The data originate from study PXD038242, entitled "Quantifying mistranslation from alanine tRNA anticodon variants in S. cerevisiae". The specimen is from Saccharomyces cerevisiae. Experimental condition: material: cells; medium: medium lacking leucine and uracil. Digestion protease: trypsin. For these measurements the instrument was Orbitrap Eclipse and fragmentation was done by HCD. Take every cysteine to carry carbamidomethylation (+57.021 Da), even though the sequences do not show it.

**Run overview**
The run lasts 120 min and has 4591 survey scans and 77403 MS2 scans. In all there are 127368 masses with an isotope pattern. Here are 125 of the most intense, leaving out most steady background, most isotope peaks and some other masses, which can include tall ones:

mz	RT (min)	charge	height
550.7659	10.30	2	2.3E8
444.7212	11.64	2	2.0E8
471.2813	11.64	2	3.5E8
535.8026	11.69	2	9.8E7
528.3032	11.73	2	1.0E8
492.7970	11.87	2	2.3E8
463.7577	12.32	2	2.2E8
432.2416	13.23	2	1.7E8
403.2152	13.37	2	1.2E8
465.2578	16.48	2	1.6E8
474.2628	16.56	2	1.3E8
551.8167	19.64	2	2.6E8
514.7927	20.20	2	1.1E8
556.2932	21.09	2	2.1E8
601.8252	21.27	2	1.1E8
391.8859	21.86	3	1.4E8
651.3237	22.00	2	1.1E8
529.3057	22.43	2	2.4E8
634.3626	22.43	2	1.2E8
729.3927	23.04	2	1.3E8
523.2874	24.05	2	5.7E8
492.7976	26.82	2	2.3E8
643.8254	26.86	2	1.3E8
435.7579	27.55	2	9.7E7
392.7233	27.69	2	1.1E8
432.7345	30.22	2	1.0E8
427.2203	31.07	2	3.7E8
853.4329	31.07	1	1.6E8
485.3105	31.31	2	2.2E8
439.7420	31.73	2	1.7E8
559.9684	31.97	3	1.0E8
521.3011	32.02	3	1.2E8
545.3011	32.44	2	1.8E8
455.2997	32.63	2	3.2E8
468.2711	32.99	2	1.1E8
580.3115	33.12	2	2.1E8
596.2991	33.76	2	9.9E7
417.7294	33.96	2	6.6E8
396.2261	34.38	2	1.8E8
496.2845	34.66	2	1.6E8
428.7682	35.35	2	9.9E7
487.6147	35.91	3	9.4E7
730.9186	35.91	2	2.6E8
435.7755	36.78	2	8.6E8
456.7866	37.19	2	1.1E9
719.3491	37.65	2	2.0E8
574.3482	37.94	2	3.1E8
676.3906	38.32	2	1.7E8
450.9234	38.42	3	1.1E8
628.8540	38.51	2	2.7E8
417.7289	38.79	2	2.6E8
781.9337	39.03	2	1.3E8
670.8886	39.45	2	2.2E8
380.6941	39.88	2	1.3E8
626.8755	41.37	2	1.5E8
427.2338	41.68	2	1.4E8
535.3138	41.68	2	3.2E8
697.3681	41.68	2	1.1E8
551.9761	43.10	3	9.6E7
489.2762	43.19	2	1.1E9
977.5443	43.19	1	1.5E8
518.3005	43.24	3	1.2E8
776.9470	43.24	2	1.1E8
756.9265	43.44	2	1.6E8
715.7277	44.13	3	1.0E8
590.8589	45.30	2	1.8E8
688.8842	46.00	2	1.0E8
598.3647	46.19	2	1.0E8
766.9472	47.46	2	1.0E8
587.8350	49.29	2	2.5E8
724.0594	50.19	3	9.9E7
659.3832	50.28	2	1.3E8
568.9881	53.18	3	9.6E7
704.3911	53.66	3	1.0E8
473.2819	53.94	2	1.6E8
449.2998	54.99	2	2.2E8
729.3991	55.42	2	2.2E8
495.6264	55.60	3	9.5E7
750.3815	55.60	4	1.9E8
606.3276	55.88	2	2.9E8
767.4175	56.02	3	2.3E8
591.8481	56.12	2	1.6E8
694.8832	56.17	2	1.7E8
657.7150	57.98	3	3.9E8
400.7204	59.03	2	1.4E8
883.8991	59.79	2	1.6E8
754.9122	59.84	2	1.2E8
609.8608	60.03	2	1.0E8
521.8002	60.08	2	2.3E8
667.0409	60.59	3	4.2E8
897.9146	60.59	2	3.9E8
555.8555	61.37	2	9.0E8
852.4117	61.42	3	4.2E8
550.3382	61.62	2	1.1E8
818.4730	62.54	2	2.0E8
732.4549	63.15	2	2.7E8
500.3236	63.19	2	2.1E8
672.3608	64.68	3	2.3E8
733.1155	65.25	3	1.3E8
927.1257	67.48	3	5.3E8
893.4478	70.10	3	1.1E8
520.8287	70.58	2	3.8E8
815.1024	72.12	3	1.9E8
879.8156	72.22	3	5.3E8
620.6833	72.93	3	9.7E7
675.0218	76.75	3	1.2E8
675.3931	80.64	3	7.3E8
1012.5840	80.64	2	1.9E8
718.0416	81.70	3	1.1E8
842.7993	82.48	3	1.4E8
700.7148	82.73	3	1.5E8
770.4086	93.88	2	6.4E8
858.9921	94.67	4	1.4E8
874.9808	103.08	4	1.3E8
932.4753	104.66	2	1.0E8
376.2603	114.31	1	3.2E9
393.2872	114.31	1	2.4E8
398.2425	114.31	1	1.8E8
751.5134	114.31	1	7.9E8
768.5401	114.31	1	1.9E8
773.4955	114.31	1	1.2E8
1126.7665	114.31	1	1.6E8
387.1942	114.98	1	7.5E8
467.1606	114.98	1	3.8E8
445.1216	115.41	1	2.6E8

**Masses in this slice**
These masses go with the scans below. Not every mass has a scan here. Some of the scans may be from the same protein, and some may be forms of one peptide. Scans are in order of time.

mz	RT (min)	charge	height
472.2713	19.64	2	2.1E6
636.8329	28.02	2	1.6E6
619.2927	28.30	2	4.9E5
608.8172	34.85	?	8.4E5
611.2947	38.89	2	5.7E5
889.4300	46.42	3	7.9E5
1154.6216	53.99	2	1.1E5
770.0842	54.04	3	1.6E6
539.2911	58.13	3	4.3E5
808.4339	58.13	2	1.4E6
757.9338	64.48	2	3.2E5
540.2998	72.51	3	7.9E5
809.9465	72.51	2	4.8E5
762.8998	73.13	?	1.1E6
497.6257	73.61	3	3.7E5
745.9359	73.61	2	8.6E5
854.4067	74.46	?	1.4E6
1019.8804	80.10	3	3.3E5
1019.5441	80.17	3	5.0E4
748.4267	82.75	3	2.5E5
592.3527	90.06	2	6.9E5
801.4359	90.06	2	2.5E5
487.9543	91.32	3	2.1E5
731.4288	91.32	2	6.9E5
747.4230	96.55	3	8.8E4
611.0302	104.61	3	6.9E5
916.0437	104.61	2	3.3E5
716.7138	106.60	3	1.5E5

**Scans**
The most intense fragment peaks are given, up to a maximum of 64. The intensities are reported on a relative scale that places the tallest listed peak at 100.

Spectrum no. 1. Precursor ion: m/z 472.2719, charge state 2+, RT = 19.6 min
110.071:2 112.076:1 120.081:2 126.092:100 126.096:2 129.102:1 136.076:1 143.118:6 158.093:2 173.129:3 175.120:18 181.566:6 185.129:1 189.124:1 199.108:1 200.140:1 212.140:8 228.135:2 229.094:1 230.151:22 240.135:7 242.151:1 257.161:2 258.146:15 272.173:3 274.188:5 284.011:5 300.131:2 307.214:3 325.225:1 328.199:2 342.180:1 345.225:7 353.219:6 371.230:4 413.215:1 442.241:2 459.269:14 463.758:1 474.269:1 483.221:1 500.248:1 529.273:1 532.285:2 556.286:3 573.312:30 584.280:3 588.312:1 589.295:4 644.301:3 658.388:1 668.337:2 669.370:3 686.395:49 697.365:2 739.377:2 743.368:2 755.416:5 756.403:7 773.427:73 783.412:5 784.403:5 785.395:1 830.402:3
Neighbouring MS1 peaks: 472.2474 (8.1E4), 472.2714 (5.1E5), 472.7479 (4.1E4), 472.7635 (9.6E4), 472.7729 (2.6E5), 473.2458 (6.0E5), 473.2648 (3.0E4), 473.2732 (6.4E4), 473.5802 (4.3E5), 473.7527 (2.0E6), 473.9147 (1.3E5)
Fragment annotation: y1 175.120, y2 274.188, y3 345.225, y4 459.269, y5 573.312, y6 686.395, y7 773.427, b2 258.146, b3 371.230, y1-NH3 158.093, y2-NH3 257.161, y3-NH3 328.199, y4-NH3 442.241, y5-NH3 556.286, y6-NH3 669.370, y7-H2O 755.416, y7-NH3 756.403, b2-H2O 240.135, b3-H2O 353.219, a1 143.118, a2 230.151, precursor-NH3^2 463.758, internal LN-CO 200.140, internal LN 228.135, internal NN 229.094, internal NNA 300.131, internal LNN 342.180, internal LNNA 413.215, K(ac)-NH3 immonium 126.092
Peptide call: K[Acetyl]SLNNAVR
Match confidence: very high, 98%
From: Proteasome component ECM29 (ECM29, P38737)
Likely interfering peptide: LSVDQEPR (2+), giving y2 272.173, y4 529.273, y5 644.301, y6 743.368, y7 830.402

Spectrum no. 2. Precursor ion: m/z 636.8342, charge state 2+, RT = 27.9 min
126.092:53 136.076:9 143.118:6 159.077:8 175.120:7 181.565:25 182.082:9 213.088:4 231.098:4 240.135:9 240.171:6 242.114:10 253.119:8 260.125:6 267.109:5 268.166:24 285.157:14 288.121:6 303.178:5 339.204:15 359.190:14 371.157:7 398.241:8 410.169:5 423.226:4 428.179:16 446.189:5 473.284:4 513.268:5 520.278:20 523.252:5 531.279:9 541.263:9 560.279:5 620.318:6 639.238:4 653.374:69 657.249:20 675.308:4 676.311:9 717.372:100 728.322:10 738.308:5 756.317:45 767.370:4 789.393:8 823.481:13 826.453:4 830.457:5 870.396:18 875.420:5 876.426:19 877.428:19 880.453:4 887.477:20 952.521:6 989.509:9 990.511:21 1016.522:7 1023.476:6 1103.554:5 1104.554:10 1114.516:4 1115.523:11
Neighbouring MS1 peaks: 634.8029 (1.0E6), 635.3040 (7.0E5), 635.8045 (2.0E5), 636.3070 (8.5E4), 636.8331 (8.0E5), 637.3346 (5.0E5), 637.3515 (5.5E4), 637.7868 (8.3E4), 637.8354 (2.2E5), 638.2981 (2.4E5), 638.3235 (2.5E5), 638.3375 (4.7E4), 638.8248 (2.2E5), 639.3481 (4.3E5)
Fragment annotation: y1 175.120, y2 303.178, y4 560.279, y5 675.308, y7 875.420, b2 285.157, b3 398.241, b9-NH3^2 541.263, a1 143.118, K(ac)-NH3 immonium 126.092
Peptide call: K[Acetyl]NLSIDEQQR
Match confidence: high, 90%
From: Proteasome component ECM29 (ECM29, P38737)

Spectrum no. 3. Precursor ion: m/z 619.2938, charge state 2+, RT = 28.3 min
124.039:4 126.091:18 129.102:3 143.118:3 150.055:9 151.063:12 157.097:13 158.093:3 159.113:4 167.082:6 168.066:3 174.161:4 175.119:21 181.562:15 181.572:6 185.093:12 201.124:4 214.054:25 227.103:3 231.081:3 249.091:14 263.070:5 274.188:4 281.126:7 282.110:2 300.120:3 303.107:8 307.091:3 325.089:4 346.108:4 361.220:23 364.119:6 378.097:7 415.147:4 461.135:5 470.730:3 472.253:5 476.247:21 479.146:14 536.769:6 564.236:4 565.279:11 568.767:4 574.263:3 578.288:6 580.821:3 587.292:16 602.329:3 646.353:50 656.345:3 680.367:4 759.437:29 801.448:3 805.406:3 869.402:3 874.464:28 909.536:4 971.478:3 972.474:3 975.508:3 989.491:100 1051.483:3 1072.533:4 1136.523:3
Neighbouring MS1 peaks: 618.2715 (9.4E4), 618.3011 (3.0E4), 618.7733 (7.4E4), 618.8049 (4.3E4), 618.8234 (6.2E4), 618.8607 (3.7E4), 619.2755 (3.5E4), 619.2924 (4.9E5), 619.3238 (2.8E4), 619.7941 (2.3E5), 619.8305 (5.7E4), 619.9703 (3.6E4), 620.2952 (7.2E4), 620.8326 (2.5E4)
Fragment annotation: y1 175.119, y2 274.188, y3 361.220, y4 476.247, y5 646.353, y6 759.437, y7 874.464, y8 989.491, y9 1136.523, y9^2 568.767, b2 249.091, b3 364.119, b4 479.146, y1-NH3 158.093, y8-H2O 971.478, y8-NH3 972.474, y9-CH4SO 1072.533, y9-CH4SO^2 536.769, b2-CH4SO 185.093, b2-H2O 231.081, b3-CH4SO 300.120, b3-H2O 346.108, b4-CH4SO 415.147, b4-H2O 461.135, precursor-CH4SO^2 587.292, internal M[Oxidation]D 263.070, internal M[Oxidation]DD 378.097, K(ac)-NH3 immonium 126.091, K(ac) immonium 143.118
Peptide call: TM[Oxidation]DDIK[Acetyl]DSVR
Match confidence: very high, 99%
From: Proteasome component ECM29 (ECM29, P38737)

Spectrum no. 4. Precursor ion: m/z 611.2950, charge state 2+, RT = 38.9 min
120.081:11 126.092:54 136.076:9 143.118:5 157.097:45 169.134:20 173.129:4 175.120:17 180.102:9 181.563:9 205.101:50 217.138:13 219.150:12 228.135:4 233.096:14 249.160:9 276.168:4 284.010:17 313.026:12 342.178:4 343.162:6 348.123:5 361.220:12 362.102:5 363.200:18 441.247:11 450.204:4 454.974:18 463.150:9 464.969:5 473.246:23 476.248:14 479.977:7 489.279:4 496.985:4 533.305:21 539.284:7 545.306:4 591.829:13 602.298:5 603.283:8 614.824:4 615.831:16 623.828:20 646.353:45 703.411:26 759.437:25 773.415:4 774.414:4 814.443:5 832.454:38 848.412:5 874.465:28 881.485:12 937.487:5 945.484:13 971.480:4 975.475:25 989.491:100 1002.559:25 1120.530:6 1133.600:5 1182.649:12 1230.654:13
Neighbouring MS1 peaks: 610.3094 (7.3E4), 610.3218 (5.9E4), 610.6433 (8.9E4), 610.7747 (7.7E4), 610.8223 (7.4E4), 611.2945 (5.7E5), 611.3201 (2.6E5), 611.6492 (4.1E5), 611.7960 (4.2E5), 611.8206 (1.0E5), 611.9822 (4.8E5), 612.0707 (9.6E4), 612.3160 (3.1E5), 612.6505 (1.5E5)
Relative to scan 3, the neutral mass is about 16.00 Da lighter. The peaks in common include that scan's y1, y3, y4, y5, y6, y7 and y8. Shifted by that mass: that scan's b2 to 233.096, b3 to 348.123, b4 to 463.150, y9 to 1120.530.
Fragment annotation: y1 175.120, y3 361.220, y4 476.248, y5 646.353, y6 759.437, y7 874.465, y8 989.491, y9 1120.530, b2 233.096, b3 348.123, b4 463.150, y8-H2O 971.480, a2 205.101, internal MDD 362.102, K(ac)-NH3 immonium 126.092, K(ac) immonium 143.118
Peptide call: TMDDIK[Acetyl]DSVR
Match confidence: very high, 99%
From: Proteasome component ECM29 (ECM29, P38737)

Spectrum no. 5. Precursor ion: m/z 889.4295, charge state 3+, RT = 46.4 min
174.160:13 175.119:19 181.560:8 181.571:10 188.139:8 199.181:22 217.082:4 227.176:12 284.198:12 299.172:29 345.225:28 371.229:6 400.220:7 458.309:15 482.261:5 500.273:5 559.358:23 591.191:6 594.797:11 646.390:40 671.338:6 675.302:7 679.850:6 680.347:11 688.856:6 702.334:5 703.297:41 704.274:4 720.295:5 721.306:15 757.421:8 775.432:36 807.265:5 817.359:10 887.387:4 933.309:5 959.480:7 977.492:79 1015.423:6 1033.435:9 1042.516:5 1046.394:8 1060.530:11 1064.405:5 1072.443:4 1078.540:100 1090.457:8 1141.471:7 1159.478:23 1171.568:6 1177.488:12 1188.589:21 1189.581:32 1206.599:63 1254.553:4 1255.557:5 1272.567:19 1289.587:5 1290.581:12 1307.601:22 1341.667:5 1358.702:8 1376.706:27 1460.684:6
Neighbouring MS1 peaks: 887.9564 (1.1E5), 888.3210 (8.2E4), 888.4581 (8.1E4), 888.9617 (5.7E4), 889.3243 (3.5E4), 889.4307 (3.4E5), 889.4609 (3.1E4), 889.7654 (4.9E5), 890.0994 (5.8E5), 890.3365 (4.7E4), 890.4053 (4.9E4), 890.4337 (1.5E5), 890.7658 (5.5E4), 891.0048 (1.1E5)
Fragment annotation: y1 175.119, y2 345.225, y3 458.309, y4 559.358, y5 646.390, y6 775.432, y8 977.492, y9 1078.540, y10 1206.599, y11 1376.706, y11^2 688.856, b2 227.176, b3 284.198, b4 371.229, b5 500.273, b7 702.334, b8 817.359, b10 1033.435, b11 1090.457, b12 1177.488, b13 1290.581, b14 1460.684, y6-H2O 757.421, y8-H2O 959.480, y9-H2O 1060.530, y10-H2O 1188.589, y10-NH3 1189.581, y10-H2O^2 594.797, y11-H2O 1358.702, y11-H2O^2 679.850, y11-NH3^2 680.347, b5-H2O 482.261, b10-H2O 1015.423, b11-H2O 1072.443, b12-H2O 1159.478, b13-H2O 1272.567, a2 199.181, internal SE 217.082, internal K[Acetyl]Q 299.172, internal K[Acetyl]QT 400.220
Peptide call: LLGSESDDSEGSIK[Acetyl]QTSDESTIK[Acetyl]R
Match confidence: high, 90%
From: Proteasome component ECM29 (ECM29, P38737)

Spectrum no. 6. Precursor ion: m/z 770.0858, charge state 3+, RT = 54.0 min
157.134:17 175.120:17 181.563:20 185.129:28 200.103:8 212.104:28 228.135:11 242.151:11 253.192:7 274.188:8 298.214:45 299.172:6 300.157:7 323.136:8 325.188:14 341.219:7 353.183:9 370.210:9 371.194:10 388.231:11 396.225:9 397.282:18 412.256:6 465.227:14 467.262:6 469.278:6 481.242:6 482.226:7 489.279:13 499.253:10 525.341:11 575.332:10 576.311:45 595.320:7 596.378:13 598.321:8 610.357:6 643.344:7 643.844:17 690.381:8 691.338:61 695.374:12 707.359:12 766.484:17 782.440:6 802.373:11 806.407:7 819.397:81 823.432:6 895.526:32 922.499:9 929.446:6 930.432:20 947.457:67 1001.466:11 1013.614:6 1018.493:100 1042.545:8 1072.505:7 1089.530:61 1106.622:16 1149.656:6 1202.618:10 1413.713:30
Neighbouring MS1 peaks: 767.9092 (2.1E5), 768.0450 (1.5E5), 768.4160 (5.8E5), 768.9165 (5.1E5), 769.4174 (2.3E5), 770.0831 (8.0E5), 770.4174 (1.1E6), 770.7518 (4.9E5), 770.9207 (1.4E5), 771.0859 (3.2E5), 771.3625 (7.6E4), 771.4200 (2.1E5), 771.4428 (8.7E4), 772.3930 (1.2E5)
Fragment annotation: y1 175.120, y2 274.188, y3 388.231, y4 489.279, y5 576.311, y6 691.338, y7 819.397, y8 947.457, y9 1018.493, y10 1089.530, y11 1202.618, y13 1413.713, y13^2 707.359, b2 185.129, b3 298.214, b4 397.282, b5 525.341, b6 596.378, b7 766.484, b8 895.526, b10 1106.622, b11^2 610.357, y7-NH3 802.373, y8-H2O 929.446, y8-NH3 930.432, y8-H2O^2 465.227, y9-NH3 1001.466, y10-NH3 1072.505, a2 157.134, internal QA 200.103, internal PN 212.104, internal VQ 228.135, internal AK[Acetyl] 242.151, internal VQA 299.172, internal K[Acetyl]E 300.157, internal PNL 325.188, internal IVQ 341.219, internal AK[Acetyl]E-H2O 353.183, internal QAK[Acetyl] 370.210, internal AK[Acetyl]E 371.194, internal PNLA 396.225, internal IVQA 412.256, internal PNLAA 467.262, internal VQAK[Acetyl] 469.278, internal QAK[Acetyl]E 499.253, internal PNLAAQ 595.320
Peptide call: ALIVQAK[Acetyl]EPNLAAQQDSTNVR
Match confidence: very high, 99%
From: Proteasome component ECM29 (ECM29, P38737)

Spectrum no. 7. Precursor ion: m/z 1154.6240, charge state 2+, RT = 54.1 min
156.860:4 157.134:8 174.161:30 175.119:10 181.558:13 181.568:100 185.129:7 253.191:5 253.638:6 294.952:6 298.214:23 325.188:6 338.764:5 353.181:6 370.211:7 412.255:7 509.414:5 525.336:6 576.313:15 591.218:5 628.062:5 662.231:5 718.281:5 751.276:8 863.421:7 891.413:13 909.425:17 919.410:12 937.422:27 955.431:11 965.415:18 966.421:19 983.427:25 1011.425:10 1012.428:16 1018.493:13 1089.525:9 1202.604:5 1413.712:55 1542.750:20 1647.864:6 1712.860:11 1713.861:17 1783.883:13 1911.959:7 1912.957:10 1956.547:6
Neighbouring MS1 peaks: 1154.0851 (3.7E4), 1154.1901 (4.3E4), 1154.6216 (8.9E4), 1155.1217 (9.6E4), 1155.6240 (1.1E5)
Same neutral mass as scan 6, at another charge and at about the same time. Shared peaks include scan 6's b3, b5, y1, y5, y9, y10, y11 and y13.
Fragment annotation: y1 175.119, y5 576.313, y9 1018.493, y10 1089.525, y11 1202.604, y13 1413.712, y14 1542.750, y15 1712.860, y16 1783.883, y17 1911.959, b2 185.129, b3 298.214, b5 525.336, a2 157.134, internal PNL 325.188, internal QAK[Acetyl] 370.211, internal IVQA 412.255, y15 M+1 1713.861, y17 M+1 1912.957
Peptide call: ALIVQAK[Acetyl]EPNLAAQQDSTNVR
Match confidence: very high, 99%
From: Proteasome component ECM29 (ECM29, P38737)

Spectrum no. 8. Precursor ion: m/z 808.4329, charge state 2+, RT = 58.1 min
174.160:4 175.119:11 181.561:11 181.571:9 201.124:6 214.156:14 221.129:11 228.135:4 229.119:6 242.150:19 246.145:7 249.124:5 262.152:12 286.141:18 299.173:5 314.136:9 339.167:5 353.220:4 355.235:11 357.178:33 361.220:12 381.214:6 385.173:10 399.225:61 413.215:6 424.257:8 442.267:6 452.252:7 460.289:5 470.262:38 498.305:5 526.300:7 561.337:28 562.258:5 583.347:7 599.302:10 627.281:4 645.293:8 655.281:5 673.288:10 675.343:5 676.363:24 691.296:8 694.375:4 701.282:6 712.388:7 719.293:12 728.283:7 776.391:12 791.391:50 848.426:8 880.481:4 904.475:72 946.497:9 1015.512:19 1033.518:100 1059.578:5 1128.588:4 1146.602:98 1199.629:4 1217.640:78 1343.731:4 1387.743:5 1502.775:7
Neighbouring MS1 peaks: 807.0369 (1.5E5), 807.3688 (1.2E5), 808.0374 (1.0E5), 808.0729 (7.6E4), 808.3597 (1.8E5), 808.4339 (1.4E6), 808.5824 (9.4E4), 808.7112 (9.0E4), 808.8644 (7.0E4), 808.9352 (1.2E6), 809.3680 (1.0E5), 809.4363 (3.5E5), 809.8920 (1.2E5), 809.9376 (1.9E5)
Fragment annotation: y1 175.119, y2 262.152, y3 361.220, y4 460.289, y5 561.337, y6 676.363, y7 791.391, y8 904.475, y9 1033.518, y10 1146.602, y11 1217.640, y12 1387.743, y12^2 694.375, y13 1502.775, b2 229.119, b3 399.225, b4 470.262, b5 583.347, b6 712.388, y9-H2O 1015.512, y10-H2O 1128.588, y11-H2O 1199.629, b3-H2O 381.214, b4-H2O 452.252, a2 201.124, a4 442.267, internal K[Acetyl]A-CO 214.156, internal K[Acetyl]A 242.150, internal DK[Acetyl] 286.141, internal K[Acetyl]AL 355.235, internal DK[Acetyl]A 357.178
Peptide call: IDK[Acetyl]ALELDDTVVSR
Match confidence: very high, 99%
From: Proteasome component ECM29 (ECM29, P38737)

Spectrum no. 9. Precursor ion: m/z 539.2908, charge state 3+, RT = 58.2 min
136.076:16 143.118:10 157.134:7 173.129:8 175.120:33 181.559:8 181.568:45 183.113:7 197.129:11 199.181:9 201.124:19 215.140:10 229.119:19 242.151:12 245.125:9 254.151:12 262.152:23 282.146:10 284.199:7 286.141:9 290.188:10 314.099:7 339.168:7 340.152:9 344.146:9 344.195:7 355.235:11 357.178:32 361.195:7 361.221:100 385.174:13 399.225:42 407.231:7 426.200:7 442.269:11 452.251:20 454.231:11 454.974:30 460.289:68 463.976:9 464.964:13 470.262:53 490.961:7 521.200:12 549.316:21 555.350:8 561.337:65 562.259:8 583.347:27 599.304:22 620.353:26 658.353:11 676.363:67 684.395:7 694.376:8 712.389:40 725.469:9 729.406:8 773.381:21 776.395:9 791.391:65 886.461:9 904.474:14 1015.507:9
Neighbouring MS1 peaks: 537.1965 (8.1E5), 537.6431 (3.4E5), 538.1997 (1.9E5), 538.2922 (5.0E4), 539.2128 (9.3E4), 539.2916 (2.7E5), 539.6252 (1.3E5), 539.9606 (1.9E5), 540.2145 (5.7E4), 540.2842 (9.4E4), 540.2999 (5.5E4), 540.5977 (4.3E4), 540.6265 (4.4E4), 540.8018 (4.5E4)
The same neutral mass as scan 8, in a different charge state and at about the same time. The peaks in common include scan 8's y2, y3, y4, y5, y6, y7, y8 and y12^2.
Fragment annotation: y1 175.120, y2 262.152, y3 361.221, y4 460.289, y5 561.337, y6 676.363, y7 791.391, y8 904.474, y12^2 694.376, b2 229.119, b3 399.225, b4 470.262, b5 583.347, b6 712.389, y2-NH3 245.125, y3-NH3 344.195, y6-H2O 658.353, y7-H2O 773.381, y8-H2O 886.461, y9-H2O 1015.507, b4-H2O 452.251, a2 201.124, a4 442.269, a5 555.350, a6 684.395, internal K[Acetyl]A 242.151, internal DK[Acetyl] 286.141, internal LDD 344.146, internal K[Acetyl]AL 355.235, internal DK[Acetyl]A 357.178, K(ac) immonium 143.118
Peptide call: IDK[Acetyl]ALELDDTVVSR
Match confidence: very high, 98%
From: Proteasome component ECM29 (ECM29, P38737)

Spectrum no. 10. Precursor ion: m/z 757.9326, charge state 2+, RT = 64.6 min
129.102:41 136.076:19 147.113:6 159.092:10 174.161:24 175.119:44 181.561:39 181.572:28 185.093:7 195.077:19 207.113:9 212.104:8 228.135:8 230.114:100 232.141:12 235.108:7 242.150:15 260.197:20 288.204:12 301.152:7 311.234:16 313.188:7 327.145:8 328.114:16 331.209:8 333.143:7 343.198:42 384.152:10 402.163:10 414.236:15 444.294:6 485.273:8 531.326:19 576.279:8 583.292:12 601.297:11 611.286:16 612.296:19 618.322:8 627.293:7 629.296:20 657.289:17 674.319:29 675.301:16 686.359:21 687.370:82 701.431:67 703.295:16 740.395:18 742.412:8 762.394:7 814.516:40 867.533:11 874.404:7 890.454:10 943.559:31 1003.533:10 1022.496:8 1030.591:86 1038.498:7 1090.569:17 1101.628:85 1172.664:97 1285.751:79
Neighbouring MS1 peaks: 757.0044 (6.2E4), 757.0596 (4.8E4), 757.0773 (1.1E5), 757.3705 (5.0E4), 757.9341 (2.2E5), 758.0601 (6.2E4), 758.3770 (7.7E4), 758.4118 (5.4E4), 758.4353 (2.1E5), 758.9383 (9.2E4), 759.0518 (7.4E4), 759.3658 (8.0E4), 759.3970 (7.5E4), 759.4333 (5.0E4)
Fragment annotation: y1 175.119, y2 232.141, y3 331.209, y4 444.294, y5 531.326, y7 701.431, y8 814.516, y9 943.559, y10 1030.591, y11 1101.628, y12 1172.664, y13 1285.751, b2 230.114, b3 343.198, b4 414.236, b5 485.273, b2-H2O 212.104, internal QL 242.150, internal QLA 313.188
Peptide call: TQLAASEIGISIVGR
Match confidence: very high, 99%
From: Proteasome component ECM29 (ECM29, P38737)

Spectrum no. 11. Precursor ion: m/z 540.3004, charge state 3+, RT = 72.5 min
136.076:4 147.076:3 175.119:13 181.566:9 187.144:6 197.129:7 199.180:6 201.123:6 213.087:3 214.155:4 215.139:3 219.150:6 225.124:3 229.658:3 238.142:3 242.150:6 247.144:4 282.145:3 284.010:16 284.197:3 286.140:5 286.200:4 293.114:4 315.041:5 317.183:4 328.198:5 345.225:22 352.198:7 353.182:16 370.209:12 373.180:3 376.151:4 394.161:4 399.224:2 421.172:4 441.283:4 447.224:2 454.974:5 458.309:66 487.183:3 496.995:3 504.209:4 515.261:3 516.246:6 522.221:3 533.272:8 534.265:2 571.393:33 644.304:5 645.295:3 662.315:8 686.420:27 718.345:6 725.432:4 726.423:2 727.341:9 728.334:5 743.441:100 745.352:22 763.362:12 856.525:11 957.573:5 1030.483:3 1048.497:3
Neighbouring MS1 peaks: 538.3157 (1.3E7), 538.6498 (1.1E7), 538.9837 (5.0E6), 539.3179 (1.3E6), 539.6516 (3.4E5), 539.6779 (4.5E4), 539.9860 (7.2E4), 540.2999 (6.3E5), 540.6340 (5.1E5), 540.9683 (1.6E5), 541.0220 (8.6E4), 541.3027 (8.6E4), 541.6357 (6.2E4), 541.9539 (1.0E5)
Fragment annotation: y1 175.119, y2 345.225, y3 458.309, y3^2 229.658, y4 571.393, y4^2 286.200, y5 686.420, y6 743.441, y7 856.525, y8 957.573, b2 242.150, b3 370.209, b4 533.272, b5 662.315, b6 763.362, b9 1048.497, y2-NH3 328.198, y3-NH3 441.283, y6-H2O 725.432, b2-NH3 225.124, b3-H2O 352.198, b3-NH3 353.182, b4-H2O 515.261, b4-NH3 516.246, b5-H2O 644.304, b6-H2O 745.352, b9-H2O 1030.483, a2 214.155, internal TL-CO 187.144, internal TL-H2O 197.129, internal TL 215.139, internal LK[Acetyl] 284.197, internal LGD 286.140, internal YE 293.114, internal YET-H2O 376.151, internal YET 394.161, internal LGDI 399.224, internal QYE 421.172, internal QYET 522.221, Y immonium 136.076
Peptide call: QLQYETLGDILK[Acetyl]R
Match confidence: very high, 99%
From: Proteasome component ECM29 (ECM29, P38737)

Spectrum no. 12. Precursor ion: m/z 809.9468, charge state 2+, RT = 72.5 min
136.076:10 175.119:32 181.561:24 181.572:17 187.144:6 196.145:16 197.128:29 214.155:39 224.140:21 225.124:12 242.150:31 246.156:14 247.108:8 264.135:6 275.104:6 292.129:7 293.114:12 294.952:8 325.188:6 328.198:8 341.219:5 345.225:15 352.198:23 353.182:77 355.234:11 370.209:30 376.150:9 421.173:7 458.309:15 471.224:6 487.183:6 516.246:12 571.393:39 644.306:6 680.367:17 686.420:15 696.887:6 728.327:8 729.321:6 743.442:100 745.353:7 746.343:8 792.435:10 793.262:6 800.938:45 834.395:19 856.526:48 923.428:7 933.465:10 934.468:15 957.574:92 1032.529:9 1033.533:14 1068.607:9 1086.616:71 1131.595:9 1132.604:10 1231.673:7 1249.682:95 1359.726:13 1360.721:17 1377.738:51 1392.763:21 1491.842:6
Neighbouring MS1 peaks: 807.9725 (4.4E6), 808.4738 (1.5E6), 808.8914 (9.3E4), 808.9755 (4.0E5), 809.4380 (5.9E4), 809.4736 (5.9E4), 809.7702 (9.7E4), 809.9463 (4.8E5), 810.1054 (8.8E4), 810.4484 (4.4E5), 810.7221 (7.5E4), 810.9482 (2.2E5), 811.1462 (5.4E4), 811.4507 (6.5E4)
The same neutral mass as scan 11, in a different charge state and at about the same time. The peaks in common include scan 11's y1, y2, y3, y4, y5, y6, y7 and y8.
Fragment annotation: y1 175.119, y2 345.225, y3 458.309, y4 571.393, y5 686.420, y6 743.442, y7 856.526, y8 957.574, y9 1086.616, y10 1249.682, y11 1377.738, b2 242.150, b3 370.209, b8 933.465, y2-NH3 328.198, y9-H2O 1068.607, y10-H2O 1231.673, y11-H2O 1359.726, y11-NH3 1360.721, y11-H2O^2 680.367, b2-H2O 224.140, b2-NH3 225.124, b3-H2O 352.198, b3-NH3 353.182, b4-NH3 516.246, b5-H2O 644.306, b6-H2O 745.353, b6-NH3 746.343, a2 214.155, precursor-H2O^2 800.938, internal QY-CO 264.135, internal YE-H2O 275.104, internal QY 292.129, internal YE 293.114, internal QYE 421.173, Y immonium 136.076
Peptide call: QLQYETLGDILK[Acetyl]R
Match confidence: very high, 99%
From: Proteasome component ECM29 (ECM29, P38737)

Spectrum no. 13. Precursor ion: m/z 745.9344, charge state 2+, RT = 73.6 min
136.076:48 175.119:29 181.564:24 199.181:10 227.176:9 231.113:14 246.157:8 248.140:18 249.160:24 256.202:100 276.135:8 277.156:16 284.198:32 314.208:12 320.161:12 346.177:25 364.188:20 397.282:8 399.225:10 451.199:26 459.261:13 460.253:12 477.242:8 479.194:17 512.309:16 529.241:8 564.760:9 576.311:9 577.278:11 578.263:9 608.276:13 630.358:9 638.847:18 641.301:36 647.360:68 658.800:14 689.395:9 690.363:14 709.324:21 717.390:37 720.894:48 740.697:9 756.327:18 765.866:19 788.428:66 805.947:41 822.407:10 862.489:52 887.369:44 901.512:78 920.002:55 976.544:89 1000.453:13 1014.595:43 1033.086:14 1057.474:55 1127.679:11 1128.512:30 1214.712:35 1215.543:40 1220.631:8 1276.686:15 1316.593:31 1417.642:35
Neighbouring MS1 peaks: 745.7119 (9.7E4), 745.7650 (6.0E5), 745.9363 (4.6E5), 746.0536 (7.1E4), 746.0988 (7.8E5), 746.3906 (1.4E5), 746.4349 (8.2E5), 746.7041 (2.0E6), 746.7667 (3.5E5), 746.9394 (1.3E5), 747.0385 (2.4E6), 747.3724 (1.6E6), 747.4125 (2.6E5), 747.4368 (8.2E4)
Fragment annotation: y1 175.119, y4 460.253, y5 630.358, y6 717.390, y7 788.428, y8 901.512, y9 1014.595, y10 1127.679, y11 1214.712, y12^2 689.395, b2 277.156, b3 364.188, b3-H2O 346.177, b4-H2O 459.261, a2 249.160, internal SLL 314.208, Y immonium 136.076
Peptide call: LYSLLLASK[Acetyl]GIDR
Match confidence: very high, 99%
From: Proteasome component ECM29 (ECM29, P38737)

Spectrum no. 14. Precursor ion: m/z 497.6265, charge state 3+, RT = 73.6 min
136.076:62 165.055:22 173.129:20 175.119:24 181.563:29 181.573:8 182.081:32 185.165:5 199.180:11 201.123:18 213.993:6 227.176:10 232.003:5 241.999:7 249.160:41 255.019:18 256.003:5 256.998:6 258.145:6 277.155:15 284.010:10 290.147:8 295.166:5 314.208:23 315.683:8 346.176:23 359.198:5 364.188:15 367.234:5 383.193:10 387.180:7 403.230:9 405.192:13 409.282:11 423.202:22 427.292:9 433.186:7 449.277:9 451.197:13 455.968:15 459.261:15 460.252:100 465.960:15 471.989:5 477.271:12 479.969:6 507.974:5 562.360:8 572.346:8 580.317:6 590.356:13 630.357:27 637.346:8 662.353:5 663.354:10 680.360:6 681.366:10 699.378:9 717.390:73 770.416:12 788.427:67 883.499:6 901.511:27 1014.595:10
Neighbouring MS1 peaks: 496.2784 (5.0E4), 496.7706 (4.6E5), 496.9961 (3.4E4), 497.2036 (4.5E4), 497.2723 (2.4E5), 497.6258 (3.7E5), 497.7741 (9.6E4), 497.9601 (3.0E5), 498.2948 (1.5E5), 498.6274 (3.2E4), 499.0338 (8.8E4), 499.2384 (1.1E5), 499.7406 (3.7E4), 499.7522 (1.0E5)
Same neutral mass as scan 13, in a different charge state and at about the same time. Shared peaks include that scan's b3, y1, y4, y5, y6, y7, y8 and y9.
Fragment annotation: y1 175.119, y2 290.147, y3 403.230, y4 460.252, y5 630.357, y5^2 315.683, y6 717.390, y6^2 359.198, y7 788.427, y8 901.511, y9 1014.595, b2 277.155, b3 364.188, b4 477.271, b5 590.356, y6-H2O 699.378, y7-H2O 770.416, y8-H2O 883.499, b3-H2O 346.176, b4-H2O 459.261, b5-H2O 572.346, a2 249.160, a4 449.277, a5 562.360, internal SL-CO 173.129, internal LL-CO 199.180, internal SL 201.123, internal LL 227.176, internal SK[Acetyl] 258.145, internal SLL 314.208, internal SLLL 427.292, Y immonium 136.076
Peptide call: LYSLLLASK[Acetyl]GIDR
Match confidence: very high, 99%
From: Proteasome component ECM29 (ECM29, P38737)

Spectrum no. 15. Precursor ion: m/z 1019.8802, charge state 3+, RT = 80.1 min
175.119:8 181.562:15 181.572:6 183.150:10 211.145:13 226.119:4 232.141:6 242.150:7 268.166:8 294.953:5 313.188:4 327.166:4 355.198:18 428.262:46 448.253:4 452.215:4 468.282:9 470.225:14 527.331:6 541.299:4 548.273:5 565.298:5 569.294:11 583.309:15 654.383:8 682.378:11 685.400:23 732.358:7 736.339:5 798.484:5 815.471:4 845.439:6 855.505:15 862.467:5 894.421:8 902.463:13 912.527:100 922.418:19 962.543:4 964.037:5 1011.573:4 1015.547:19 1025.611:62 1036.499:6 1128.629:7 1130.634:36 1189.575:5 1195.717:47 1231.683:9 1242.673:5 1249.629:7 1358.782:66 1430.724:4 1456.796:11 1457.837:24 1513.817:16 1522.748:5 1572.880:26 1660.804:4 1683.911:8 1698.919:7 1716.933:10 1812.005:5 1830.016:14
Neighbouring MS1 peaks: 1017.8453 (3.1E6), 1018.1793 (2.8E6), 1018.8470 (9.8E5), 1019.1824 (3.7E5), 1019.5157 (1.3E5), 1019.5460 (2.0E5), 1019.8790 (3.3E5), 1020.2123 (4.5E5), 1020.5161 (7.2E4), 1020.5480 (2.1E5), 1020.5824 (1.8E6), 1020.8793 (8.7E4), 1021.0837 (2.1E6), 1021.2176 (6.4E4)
Fragment annotation: y1 175.119, y7 815.471, y8 962.543, y10 1130.634, y11 1231.683, y13 1456.796, y14 1513.817, b7 736.339, b8 922.418, b10 1189.575, b12 1430.724, a8 894.421
Peptide call: NNLHAEGWPK[Acetyl]LQLGPQTPAFNTAILQR as its M+1 isotope
Match confidence: high, 90%
From: Proteasome component ECM29 (ECM29, P38737)

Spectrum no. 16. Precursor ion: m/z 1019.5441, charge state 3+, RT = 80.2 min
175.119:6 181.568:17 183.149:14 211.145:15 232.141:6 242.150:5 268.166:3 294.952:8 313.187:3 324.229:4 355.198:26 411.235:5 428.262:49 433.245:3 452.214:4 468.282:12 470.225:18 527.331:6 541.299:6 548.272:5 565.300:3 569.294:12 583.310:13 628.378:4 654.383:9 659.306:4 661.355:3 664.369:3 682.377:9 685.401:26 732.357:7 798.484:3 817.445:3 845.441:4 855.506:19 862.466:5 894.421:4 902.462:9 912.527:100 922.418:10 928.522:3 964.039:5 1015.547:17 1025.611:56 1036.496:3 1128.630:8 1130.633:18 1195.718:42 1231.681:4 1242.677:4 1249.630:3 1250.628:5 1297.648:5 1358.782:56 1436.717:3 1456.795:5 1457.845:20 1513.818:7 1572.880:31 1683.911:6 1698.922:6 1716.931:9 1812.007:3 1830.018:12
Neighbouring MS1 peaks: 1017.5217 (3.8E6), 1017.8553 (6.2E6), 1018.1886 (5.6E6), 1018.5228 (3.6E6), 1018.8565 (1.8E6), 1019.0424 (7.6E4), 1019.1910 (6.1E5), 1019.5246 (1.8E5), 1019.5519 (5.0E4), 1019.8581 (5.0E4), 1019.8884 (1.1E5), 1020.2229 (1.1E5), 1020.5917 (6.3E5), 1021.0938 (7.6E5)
Fragment annotation: y1 175.119, y10 1130.633, y11 1231.681, y13 1456.795, y14 1513.818, b8 922.418, a8 894.421
Peptide call: NNLHAEGWPK[Acetyl]LQLGPQTPAFNTAILQR
Match confidence: low, 60%
From: Proteasome component ECM29 (ECM29, P38737), if the peptide is right

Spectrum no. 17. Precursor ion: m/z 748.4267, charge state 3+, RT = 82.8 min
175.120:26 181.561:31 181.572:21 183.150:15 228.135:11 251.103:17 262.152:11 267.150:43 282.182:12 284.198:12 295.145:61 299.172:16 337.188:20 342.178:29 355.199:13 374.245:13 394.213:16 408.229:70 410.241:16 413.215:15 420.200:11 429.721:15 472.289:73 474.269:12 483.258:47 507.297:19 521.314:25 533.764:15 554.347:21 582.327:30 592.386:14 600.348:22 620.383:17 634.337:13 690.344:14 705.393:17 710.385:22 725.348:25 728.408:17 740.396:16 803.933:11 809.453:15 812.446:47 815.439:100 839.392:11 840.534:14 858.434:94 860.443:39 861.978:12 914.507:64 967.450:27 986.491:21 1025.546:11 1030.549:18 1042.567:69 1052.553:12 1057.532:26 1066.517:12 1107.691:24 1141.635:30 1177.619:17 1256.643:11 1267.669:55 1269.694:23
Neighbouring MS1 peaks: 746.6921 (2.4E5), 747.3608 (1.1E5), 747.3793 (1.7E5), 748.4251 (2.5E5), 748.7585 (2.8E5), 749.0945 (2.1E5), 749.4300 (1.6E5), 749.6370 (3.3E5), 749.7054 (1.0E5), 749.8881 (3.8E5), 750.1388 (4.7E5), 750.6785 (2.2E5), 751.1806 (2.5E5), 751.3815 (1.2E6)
Fragment annotation: y1 175.120, y2 262.152, y4 472.289, y5 600.348, y6 728.408, y7 815.439, y8 914.507, y9 1042.567, y10 1141.635, y11 1269.694, y14^2 812.446, y15^2 861.978, b2 295.145, b3 408.229, b4 521.314, b5 620.383, y4-NH3^2 228.135, y9-NH3 1025.546, y14-NH3^2 803.933, a2 267.150, a5 592.386, internal K[Acetyl]Q 299.172, internal PSK[Acetyl]-H2O 337.188, internal PSK[Acetyl] 355.199, internal FLL 374.245, internal PSK[Acetyl]Q 483.258, internal PSK[Acetyl]QV 582.327, internal PSK[Acetyl]QVQ 710.385
Peptide call: FFLLVPSK[Acetyl]QVQVSQQPLSR
Match confidence: very high, 99%
From: Proteasome component ECM29 (ECM29, P38737)

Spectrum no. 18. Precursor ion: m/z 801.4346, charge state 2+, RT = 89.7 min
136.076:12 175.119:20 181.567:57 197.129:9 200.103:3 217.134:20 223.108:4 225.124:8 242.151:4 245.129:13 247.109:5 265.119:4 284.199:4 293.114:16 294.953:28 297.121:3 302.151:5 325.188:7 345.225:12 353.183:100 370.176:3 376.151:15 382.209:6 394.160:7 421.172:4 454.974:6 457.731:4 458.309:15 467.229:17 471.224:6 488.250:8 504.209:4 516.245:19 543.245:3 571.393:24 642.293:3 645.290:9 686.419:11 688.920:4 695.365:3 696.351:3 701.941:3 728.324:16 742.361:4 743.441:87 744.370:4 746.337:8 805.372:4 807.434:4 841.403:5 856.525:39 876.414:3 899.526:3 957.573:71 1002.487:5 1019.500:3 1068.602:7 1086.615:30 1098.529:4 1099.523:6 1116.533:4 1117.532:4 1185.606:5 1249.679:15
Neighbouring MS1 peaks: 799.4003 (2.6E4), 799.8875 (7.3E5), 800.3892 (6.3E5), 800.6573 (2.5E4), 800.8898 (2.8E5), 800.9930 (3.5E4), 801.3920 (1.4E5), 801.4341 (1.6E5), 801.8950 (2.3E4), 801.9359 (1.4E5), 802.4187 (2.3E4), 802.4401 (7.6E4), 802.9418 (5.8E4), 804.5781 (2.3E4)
Compared with scan 12, the neutral mass is about 17.02 Da lighter. Shared peaks include scan 12's y3, y4, y5, y6, y7, y8, y9 and y10. Moved by the same mass: scan 12's b2 to 225.124, b3 to 353.183.
Fragment annotation: y1 175.119, y2 345.225, y3 458.309, y4 571.393, y5 686.419, y6 743.441, y7 856.525, y8 957.573, y9 1086.615, y10 1249.679, b2 225.124, b3 353.183, b4 516.245, b5 645.290, b6 746.337, y9-H2O 1068.602, b6-H2O 728.324, b7-H2O 841.403, a2 197.129, a3 325.188, a4 488.250, internal LQ 242.151, internal YE-CO 265.119, internal LK[Acetyl] 284.199, internal YE 293.114, internal YET-H2O 376.151, internal YET 394.160, internal QYE 421.172, Y immonium 136.076
Peptide call: [Gln->pyro-Glu]-QLQYETLGDILK[Acetyl]R
Match confidence: very high, 99%
From: Proteasome component ECM29 (ECM29, P38737)

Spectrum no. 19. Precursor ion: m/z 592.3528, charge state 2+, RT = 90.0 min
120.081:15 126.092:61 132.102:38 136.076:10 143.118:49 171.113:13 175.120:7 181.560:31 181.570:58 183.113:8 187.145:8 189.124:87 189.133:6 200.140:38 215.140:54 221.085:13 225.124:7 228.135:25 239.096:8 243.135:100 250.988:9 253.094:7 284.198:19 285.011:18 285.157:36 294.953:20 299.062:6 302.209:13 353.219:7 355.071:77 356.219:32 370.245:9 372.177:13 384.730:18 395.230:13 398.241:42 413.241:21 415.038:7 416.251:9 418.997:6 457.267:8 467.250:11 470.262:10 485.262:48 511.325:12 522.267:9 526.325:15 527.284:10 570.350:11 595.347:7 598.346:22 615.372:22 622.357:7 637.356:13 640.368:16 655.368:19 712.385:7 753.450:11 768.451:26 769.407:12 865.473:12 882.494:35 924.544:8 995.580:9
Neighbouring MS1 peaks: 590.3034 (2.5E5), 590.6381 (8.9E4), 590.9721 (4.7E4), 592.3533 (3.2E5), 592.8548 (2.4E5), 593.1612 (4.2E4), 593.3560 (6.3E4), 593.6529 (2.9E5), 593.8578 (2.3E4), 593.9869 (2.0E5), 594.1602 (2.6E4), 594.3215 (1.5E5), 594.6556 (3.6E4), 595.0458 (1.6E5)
Fragment annotation: y1 132.102, y2 189.124, y3 302.209, y4 416.251, b2 243.135, b3 356.219, b4 485.262, b5 598.346, b6 768.451, b6^2 384.730, b7 882.494, b8 995.580, y2-H2O 171.113, y3-H2O 284.198, y4-H2O 398.241, y8-NH3 924.544, b2-H2O 225.124, b4-H2O 467.250, b7-NH3 865.473, a2 215.140, a4 457.267, a5 570.350, internal NIG 285.157, internal ELE 372.177, internal ELK[Acetyl]-H2O 395.230, internal ELK[Acetyl] 413.241, internal LK[Acetyl]NI 511.325, internal LELK[Acetyl] 526.325, internal ELK[Acetyl]N 527.284, K(ac)-NH3 immonium 126.092, K(ac) immonium 143.118
Peptide call: IELELK[Acetyl]NIGL
Match confidence: very high, 99%
From: Proteasome component ECM29 (ECM29, P38737)

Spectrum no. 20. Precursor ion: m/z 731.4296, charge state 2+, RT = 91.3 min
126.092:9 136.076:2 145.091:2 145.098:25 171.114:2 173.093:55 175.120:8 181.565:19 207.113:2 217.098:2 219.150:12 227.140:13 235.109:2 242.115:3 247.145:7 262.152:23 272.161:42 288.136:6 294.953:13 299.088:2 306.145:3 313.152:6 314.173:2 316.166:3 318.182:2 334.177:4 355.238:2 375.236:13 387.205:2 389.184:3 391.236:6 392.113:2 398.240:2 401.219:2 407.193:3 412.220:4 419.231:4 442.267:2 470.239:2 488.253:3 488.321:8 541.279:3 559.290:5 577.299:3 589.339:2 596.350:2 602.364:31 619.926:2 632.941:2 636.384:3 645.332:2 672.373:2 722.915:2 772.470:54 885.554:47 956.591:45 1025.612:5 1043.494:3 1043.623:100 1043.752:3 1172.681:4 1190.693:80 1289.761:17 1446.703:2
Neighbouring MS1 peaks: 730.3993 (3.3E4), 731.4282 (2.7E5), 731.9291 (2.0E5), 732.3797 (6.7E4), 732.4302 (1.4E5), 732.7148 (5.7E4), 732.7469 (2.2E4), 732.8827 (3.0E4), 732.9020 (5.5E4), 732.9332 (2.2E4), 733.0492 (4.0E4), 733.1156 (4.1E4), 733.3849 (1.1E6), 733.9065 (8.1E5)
Fragment annotation: y1 175.120, y2 262.152, y3 375.236, y4 488.321, y5 602.364, y6 772.470, y7 885.554, y8 956.591, y9 1043.623, y10 1190.693, y11 1289.761, b2 173.093, b3 272.161, b4 419.231, b6 577.299, y9-H2O 1025.612, y10-H2O 1172.681, y11-H2O^2 636.384, b4-H2O 401.219, b5-H2O 488.253, b6-H2O 559.290, b7-H2O 672.373, a2 145.098, a4 391.236, precursor-NH3^2 722.915, internal AV 171.114, internal FS-CO 207.113, internal FS-H2O 217.098, internal VF-CO 219.150, internal FS 235.109, internal VF 247.145, internal FSA-H2O 288.136, internal FSA 306.145, internal VFS-H2O 316.166, internal AVF 318.182, internal VFS 334.177, internal LK[Acetyl]N 398.240, internal SALK[Acetyl] 442.267, K(ac)-NH3 immonium 126.092
Peptide call: TAVFSALK[Acetyl]NLISR
Match confidence: very high, 99%
From: Proteasome component ECM29 (ECM29, P38737)

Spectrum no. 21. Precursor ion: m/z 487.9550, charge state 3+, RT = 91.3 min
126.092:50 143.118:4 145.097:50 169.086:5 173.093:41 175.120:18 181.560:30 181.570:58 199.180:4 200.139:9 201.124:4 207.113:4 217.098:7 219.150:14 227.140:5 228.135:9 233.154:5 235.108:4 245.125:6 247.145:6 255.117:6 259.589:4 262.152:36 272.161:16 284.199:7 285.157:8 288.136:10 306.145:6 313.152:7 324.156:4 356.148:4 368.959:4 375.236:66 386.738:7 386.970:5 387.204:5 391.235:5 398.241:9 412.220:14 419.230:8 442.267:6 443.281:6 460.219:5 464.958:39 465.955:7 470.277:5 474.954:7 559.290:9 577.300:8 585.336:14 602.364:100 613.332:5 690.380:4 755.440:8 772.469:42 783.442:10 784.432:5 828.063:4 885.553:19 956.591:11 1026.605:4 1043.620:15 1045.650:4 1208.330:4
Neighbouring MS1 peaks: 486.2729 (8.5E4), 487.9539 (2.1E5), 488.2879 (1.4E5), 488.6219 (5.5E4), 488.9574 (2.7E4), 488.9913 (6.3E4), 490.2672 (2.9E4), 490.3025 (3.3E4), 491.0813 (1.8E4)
The same neutral mass as scan 20, at another charge and at about the same time. Recurring here: scan 20's y1, y2, y3, y5, y6, y7, y8 and y9.
Fragment annotation: y1 175.120, y2 262.152, y3 375.236, y5 602.364, y6 772.469, y6^2 386.738, y7 885.553, y7^2 443.281, y8 956.591, y9 1043.620, b2 173.093, b3 272.161, b4 419.230, b6 577.300, b7 690.380, y2-NH3 245.125, y5-NH3 585.336, y6-NH3 755.440, y9-NH3 1026.605, b6-H2O 559.290, a2 145.097, a4 391.235, internal NL-CO 200.139, internal IS 201.124, internal FS-CO 207.113, internal FS-H2O 217.098, internal VF-CO 219.150, internal NL 228.135, internal FS 235.108, internal VF 247.145, internal LK[Acetyl] 284.199, internal K[Acetyl]N 285.157, internal FSA-H2O 288.136, internal FSA 306.145, internal LK[Acetyl]N 398.241, internal SALK[Acetyl] 442.267, K(ac)-NH3 immonium 126.092, K(ac) immonium 143.118
Peptide call: TAVFSALK[Acetyl]NLISR
Match confidence: very high, 99%
From: Proteasome component ECM29 (ECM29, P38737)

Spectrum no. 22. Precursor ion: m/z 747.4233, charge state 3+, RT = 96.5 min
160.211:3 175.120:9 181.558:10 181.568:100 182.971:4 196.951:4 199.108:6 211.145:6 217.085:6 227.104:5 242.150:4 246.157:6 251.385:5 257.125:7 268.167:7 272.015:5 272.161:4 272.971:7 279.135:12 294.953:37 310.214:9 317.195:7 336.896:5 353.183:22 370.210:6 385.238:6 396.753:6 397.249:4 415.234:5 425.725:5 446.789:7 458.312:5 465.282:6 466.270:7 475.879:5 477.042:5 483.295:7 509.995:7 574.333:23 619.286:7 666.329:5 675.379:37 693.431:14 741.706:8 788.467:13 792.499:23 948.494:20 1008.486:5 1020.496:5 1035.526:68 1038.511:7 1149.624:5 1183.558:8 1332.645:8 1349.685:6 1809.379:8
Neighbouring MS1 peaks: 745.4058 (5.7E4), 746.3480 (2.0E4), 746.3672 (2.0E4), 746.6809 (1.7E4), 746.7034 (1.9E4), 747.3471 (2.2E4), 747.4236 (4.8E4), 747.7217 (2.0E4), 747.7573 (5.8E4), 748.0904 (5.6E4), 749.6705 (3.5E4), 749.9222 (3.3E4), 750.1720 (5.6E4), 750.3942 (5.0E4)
Fragment annotation: y1 175.120, y2 246.157, y3 317.195, y6 574.333, y7 675.379, y8 788.467, y9 948.494, y10 1035.526, y13 1349.685, b2 257.125, b3 370.210, b4 483.295, b6 693.431, b7 792.499, b3-NH3 353.183, b4-H2O 465.282, b4-NH3 466.270, internal LP 211.145, internal QL 242.150, internal LTG 272.161, internal PLV 310.214
Peptide call: QQLLPLVVSNISCLTGTVAAR
Match confidence: very high, 99%
From: Proteasome component ECM29 (ECM29, P38737)

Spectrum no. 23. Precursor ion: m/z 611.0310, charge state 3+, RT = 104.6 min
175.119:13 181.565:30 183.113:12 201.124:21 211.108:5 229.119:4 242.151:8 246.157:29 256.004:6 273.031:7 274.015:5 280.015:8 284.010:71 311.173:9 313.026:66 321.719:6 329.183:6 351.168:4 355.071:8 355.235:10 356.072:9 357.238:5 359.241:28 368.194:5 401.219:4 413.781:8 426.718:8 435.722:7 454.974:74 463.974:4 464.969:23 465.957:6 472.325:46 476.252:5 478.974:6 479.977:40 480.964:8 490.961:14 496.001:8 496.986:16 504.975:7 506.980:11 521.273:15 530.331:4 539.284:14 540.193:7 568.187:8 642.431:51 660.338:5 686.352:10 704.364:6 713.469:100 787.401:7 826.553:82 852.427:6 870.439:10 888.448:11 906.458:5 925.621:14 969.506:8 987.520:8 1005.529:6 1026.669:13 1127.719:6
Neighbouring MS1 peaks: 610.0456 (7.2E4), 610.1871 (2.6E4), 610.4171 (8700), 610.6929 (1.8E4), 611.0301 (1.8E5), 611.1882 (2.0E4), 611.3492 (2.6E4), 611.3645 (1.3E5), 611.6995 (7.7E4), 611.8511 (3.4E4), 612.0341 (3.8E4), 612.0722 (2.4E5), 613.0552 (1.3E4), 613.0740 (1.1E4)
Fragment annotation: y1 175.119, y2 246.157, y3 359.241, y4 472.325, y5 642.431, y5^2 321.719, y6 713.469, y6^2 357.238, y7 826.553, y7^2 413.781, y8 925.621, y9 1026.669, y10 1127.719, b2 229.119, b6 704.364, b8 906.458, b9 1005.529, b2-H2O 211.108, b5-H2O 539.284, b6-H2O 686.352, b7-H2O 787.401, b8-H2O 888.448, b9-H2O 987.520, a2 201.124, internal AK[Acetyl] 242.151, internal GTK[Acetyl]-H2O 311.173, internal GTK[Acetyl] 329.183, internal LAK[Acetyl] 355.235, internal GTK[Acetyl]F 476.252
Peptide call: EVGTK[Acetyl]FTTVLAK[Acetyl]ILAR
Match confidence: high, 90%
From: Proteasome component ECM29 (ECM29, P38737)

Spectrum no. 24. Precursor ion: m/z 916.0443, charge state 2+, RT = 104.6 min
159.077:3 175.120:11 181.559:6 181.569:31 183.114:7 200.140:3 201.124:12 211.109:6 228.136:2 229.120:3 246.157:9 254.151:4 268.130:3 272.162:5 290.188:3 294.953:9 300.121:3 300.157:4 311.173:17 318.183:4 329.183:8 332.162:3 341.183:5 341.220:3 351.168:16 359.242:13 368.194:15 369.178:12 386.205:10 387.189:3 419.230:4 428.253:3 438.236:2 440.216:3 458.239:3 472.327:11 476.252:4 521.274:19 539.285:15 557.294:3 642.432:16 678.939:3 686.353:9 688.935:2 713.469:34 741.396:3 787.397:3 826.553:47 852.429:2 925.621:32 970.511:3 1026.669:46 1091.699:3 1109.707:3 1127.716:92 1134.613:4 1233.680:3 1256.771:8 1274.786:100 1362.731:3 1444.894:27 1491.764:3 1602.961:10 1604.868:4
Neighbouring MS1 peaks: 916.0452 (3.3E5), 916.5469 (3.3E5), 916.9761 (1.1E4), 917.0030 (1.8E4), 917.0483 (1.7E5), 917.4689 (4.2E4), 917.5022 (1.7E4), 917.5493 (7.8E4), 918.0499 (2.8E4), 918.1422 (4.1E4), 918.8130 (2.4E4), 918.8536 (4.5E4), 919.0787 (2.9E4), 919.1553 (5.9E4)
Same neutral mass as scan 23, at another charge and at about the same time. Shared peaks include scan 23's y3, y4, y5, y6, y7, y8, y9 and y10.
Fragment annotation: y1 175.120, y2 246.157, y3 359.242, y4 472.327, y5 642.432, y6 713.469, y7 826.553, y8 925.621, y9 1026.669, y10 1127.716, y11 1274.786, y12 1444.894, y14 1602.961, b2 229.120, b4 387.189, b5 557.294, y10-H2O 1109.707, y11-H2O 1256.771, b2-H2O 211.109, b3-H2O 268.130, b4-H2O 369.178, b5-H2O 539.285, b6-H2O 686.353, b7-H2O 787.397, a2 201.124, internal GT 159.077, internal TK[Acetyl]-H2O 254.151, internal TK[Acetyl] 272.162, internal K[Acetyl]F-CO 290.188, internal GTK[Acetyl]-H2O 311.173, internal K[Acetyl]F 318.183, internal GTK[Acetyl] 329.183, internal TK[Acetyl]F 419.230, internal VGTK[Acetyl] 428.253, internal GTK[Acetyl]F 476.252
Peptide call: EVGTK[Acetyl]FTTVLAK[Acetyl]ILAR
Match confidence: high, 90%
From: Proteasome component ECM29 (ECM29, P38737)

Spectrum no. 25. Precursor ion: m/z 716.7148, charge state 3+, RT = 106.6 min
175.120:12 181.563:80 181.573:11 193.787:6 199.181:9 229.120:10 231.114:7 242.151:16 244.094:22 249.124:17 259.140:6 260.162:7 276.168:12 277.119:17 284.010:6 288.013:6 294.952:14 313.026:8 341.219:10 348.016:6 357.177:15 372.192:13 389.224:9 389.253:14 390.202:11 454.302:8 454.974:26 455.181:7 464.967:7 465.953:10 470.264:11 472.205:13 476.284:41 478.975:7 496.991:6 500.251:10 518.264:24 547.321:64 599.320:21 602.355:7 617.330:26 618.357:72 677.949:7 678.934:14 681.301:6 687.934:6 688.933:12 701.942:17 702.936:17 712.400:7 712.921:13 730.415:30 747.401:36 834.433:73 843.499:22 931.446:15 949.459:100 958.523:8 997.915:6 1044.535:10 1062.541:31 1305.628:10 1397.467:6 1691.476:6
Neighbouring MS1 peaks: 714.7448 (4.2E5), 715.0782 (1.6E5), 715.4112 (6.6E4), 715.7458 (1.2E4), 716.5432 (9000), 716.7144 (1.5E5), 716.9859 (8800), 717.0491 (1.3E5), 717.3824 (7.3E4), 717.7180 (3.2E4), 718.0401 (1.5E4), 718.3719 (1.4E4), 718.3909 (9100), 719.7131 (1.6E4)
Fragment annotation: y1 175.120, y2 276.168, y3 389.253, y4 476.284, y5 547.321, y6 618.357, y7 747.401, y8 834.433, y9 949.459, y10 1062.541, y12 1305.628, b2 277.119, b3 390.202, b4 518.264, b5 617.330, b6 730.415, b7 843.499, b8 958.523, y2-NH3 259.140, y9-H2O 931.446, y10-H2O 1044.535, b3-H2O 372.192, b4-H2O 500.251, b5-H2O 599.320, b6-H2O 712.400, a2 249.124, internal ID 229.120, internal LQ 242.151, internal DQ 244.094, internal LQV 341.219, internal IDQ 357.177, internal LQVL 454.302, internal LIDQ 470.264, internal DQLD 472.205
Peptide call: EFLQVLIDQLDSEAASITR
Match confidence: very high, 99%
From: Proteasome component ECM29 (ECM29, P38737)

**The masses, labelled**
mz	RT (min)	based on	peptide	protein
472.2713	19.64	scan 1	K[Acetyl]SLNNAVR	ECM29
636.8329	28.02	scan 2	K[Acetyl]NLSIDEQQR	ECM29
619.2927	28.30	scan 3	TM[Oxidation]DDIK[Acetyl]DSVR	ECM29
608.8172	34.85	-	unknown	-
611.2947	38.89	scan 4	TMDDIK[Acetyl]DSVR	ECM29
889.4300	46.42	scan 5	LLGSESDDSEGSIK[Acetyl]QTSDESTIK[Acetyl]R	ECM29
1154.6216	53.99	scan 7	ALIVQAK[Acetyl]EPNLAAQQDSTNVR	ECM29
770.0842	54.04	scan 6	ALIVQAK[Acetyl]EPNLAAQQDSTNVR	ECM29
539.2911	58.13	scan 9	IDK[Acetyl]ALELDDTVVSR	ECM29
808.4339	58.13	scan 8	IDK[Acetyl]ALELDDTVVSR	ECM29
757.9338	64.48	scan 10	TQLAASEIGISIVGR	ECM29
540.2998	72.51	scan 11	QLQYETLGDILK[Acetyl]R	ECM29
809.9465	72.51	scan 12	QLQYETLGDILK[Acetyl]R	ECM29
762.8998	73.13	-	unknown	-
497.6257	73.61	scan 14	LYSLLLASK[Acetyl]GIDR	ECM29
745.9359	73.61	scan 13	LYSLLLASK[Acetyl]GIDR	ECM29
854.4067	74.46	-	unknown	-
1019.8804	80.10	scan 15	NNLHAEGWPK[Acetyl]LQLGPQTPAFNTAILQR as its M+1 isotope	ECM29
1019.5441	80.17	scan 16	NNLHAEGWPK[Acetyl]LQLGPQTPAFNTAILQR (uncertain)	ECM29, if the peptide is right
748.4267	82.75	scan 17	FFLLVPSK[Acetyl]QVQVSQQPLSR	ECM29
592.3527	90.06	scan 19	IELELK[Acetyl]NIGL	ECM29
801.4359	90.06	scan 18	[Gln->pyro-Glu]-QLQYETLGDILK[Acetyl]R	ECM29
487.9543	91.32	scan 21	TAVFSALK[Acetyl]NLISR	ECM29
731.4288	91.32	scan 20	TAVFSALK[Acetyl]NLISR	ECM29
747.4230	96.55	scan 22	QQLLPLVVSNISCLTGTVAAR	ECM29
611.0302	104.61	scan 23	EVGTK[Acetyl]FTTVLAK[Acetyl]ILAR	ECM29
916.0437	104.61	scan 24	EVGTK[Acetyl]FTTVLAK[Acetyl]ILAR	ECM29
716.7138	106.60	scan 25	EFLQVLIDQLDSEAASITR	ECM29

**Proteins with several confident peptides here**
- Scans 1, 2, 3, 4, 5, 6, 7, 8, 9, 10, 11, 12, 13, 14, 15, 17, 18, 19, 20, 21, 22, 23, 24 and 25: 16 peptides of Proteasome component ECM29 (ECM29, P38737). These scans cover residues 54-66, 79-112, 119-139, 185-203, 395-434, 491-500, 594-620, 648-661, 1232-1257, 1684-1707, 1774-1788 and 1859-1868 of its 1868 residues. Scan 16 may belong here too.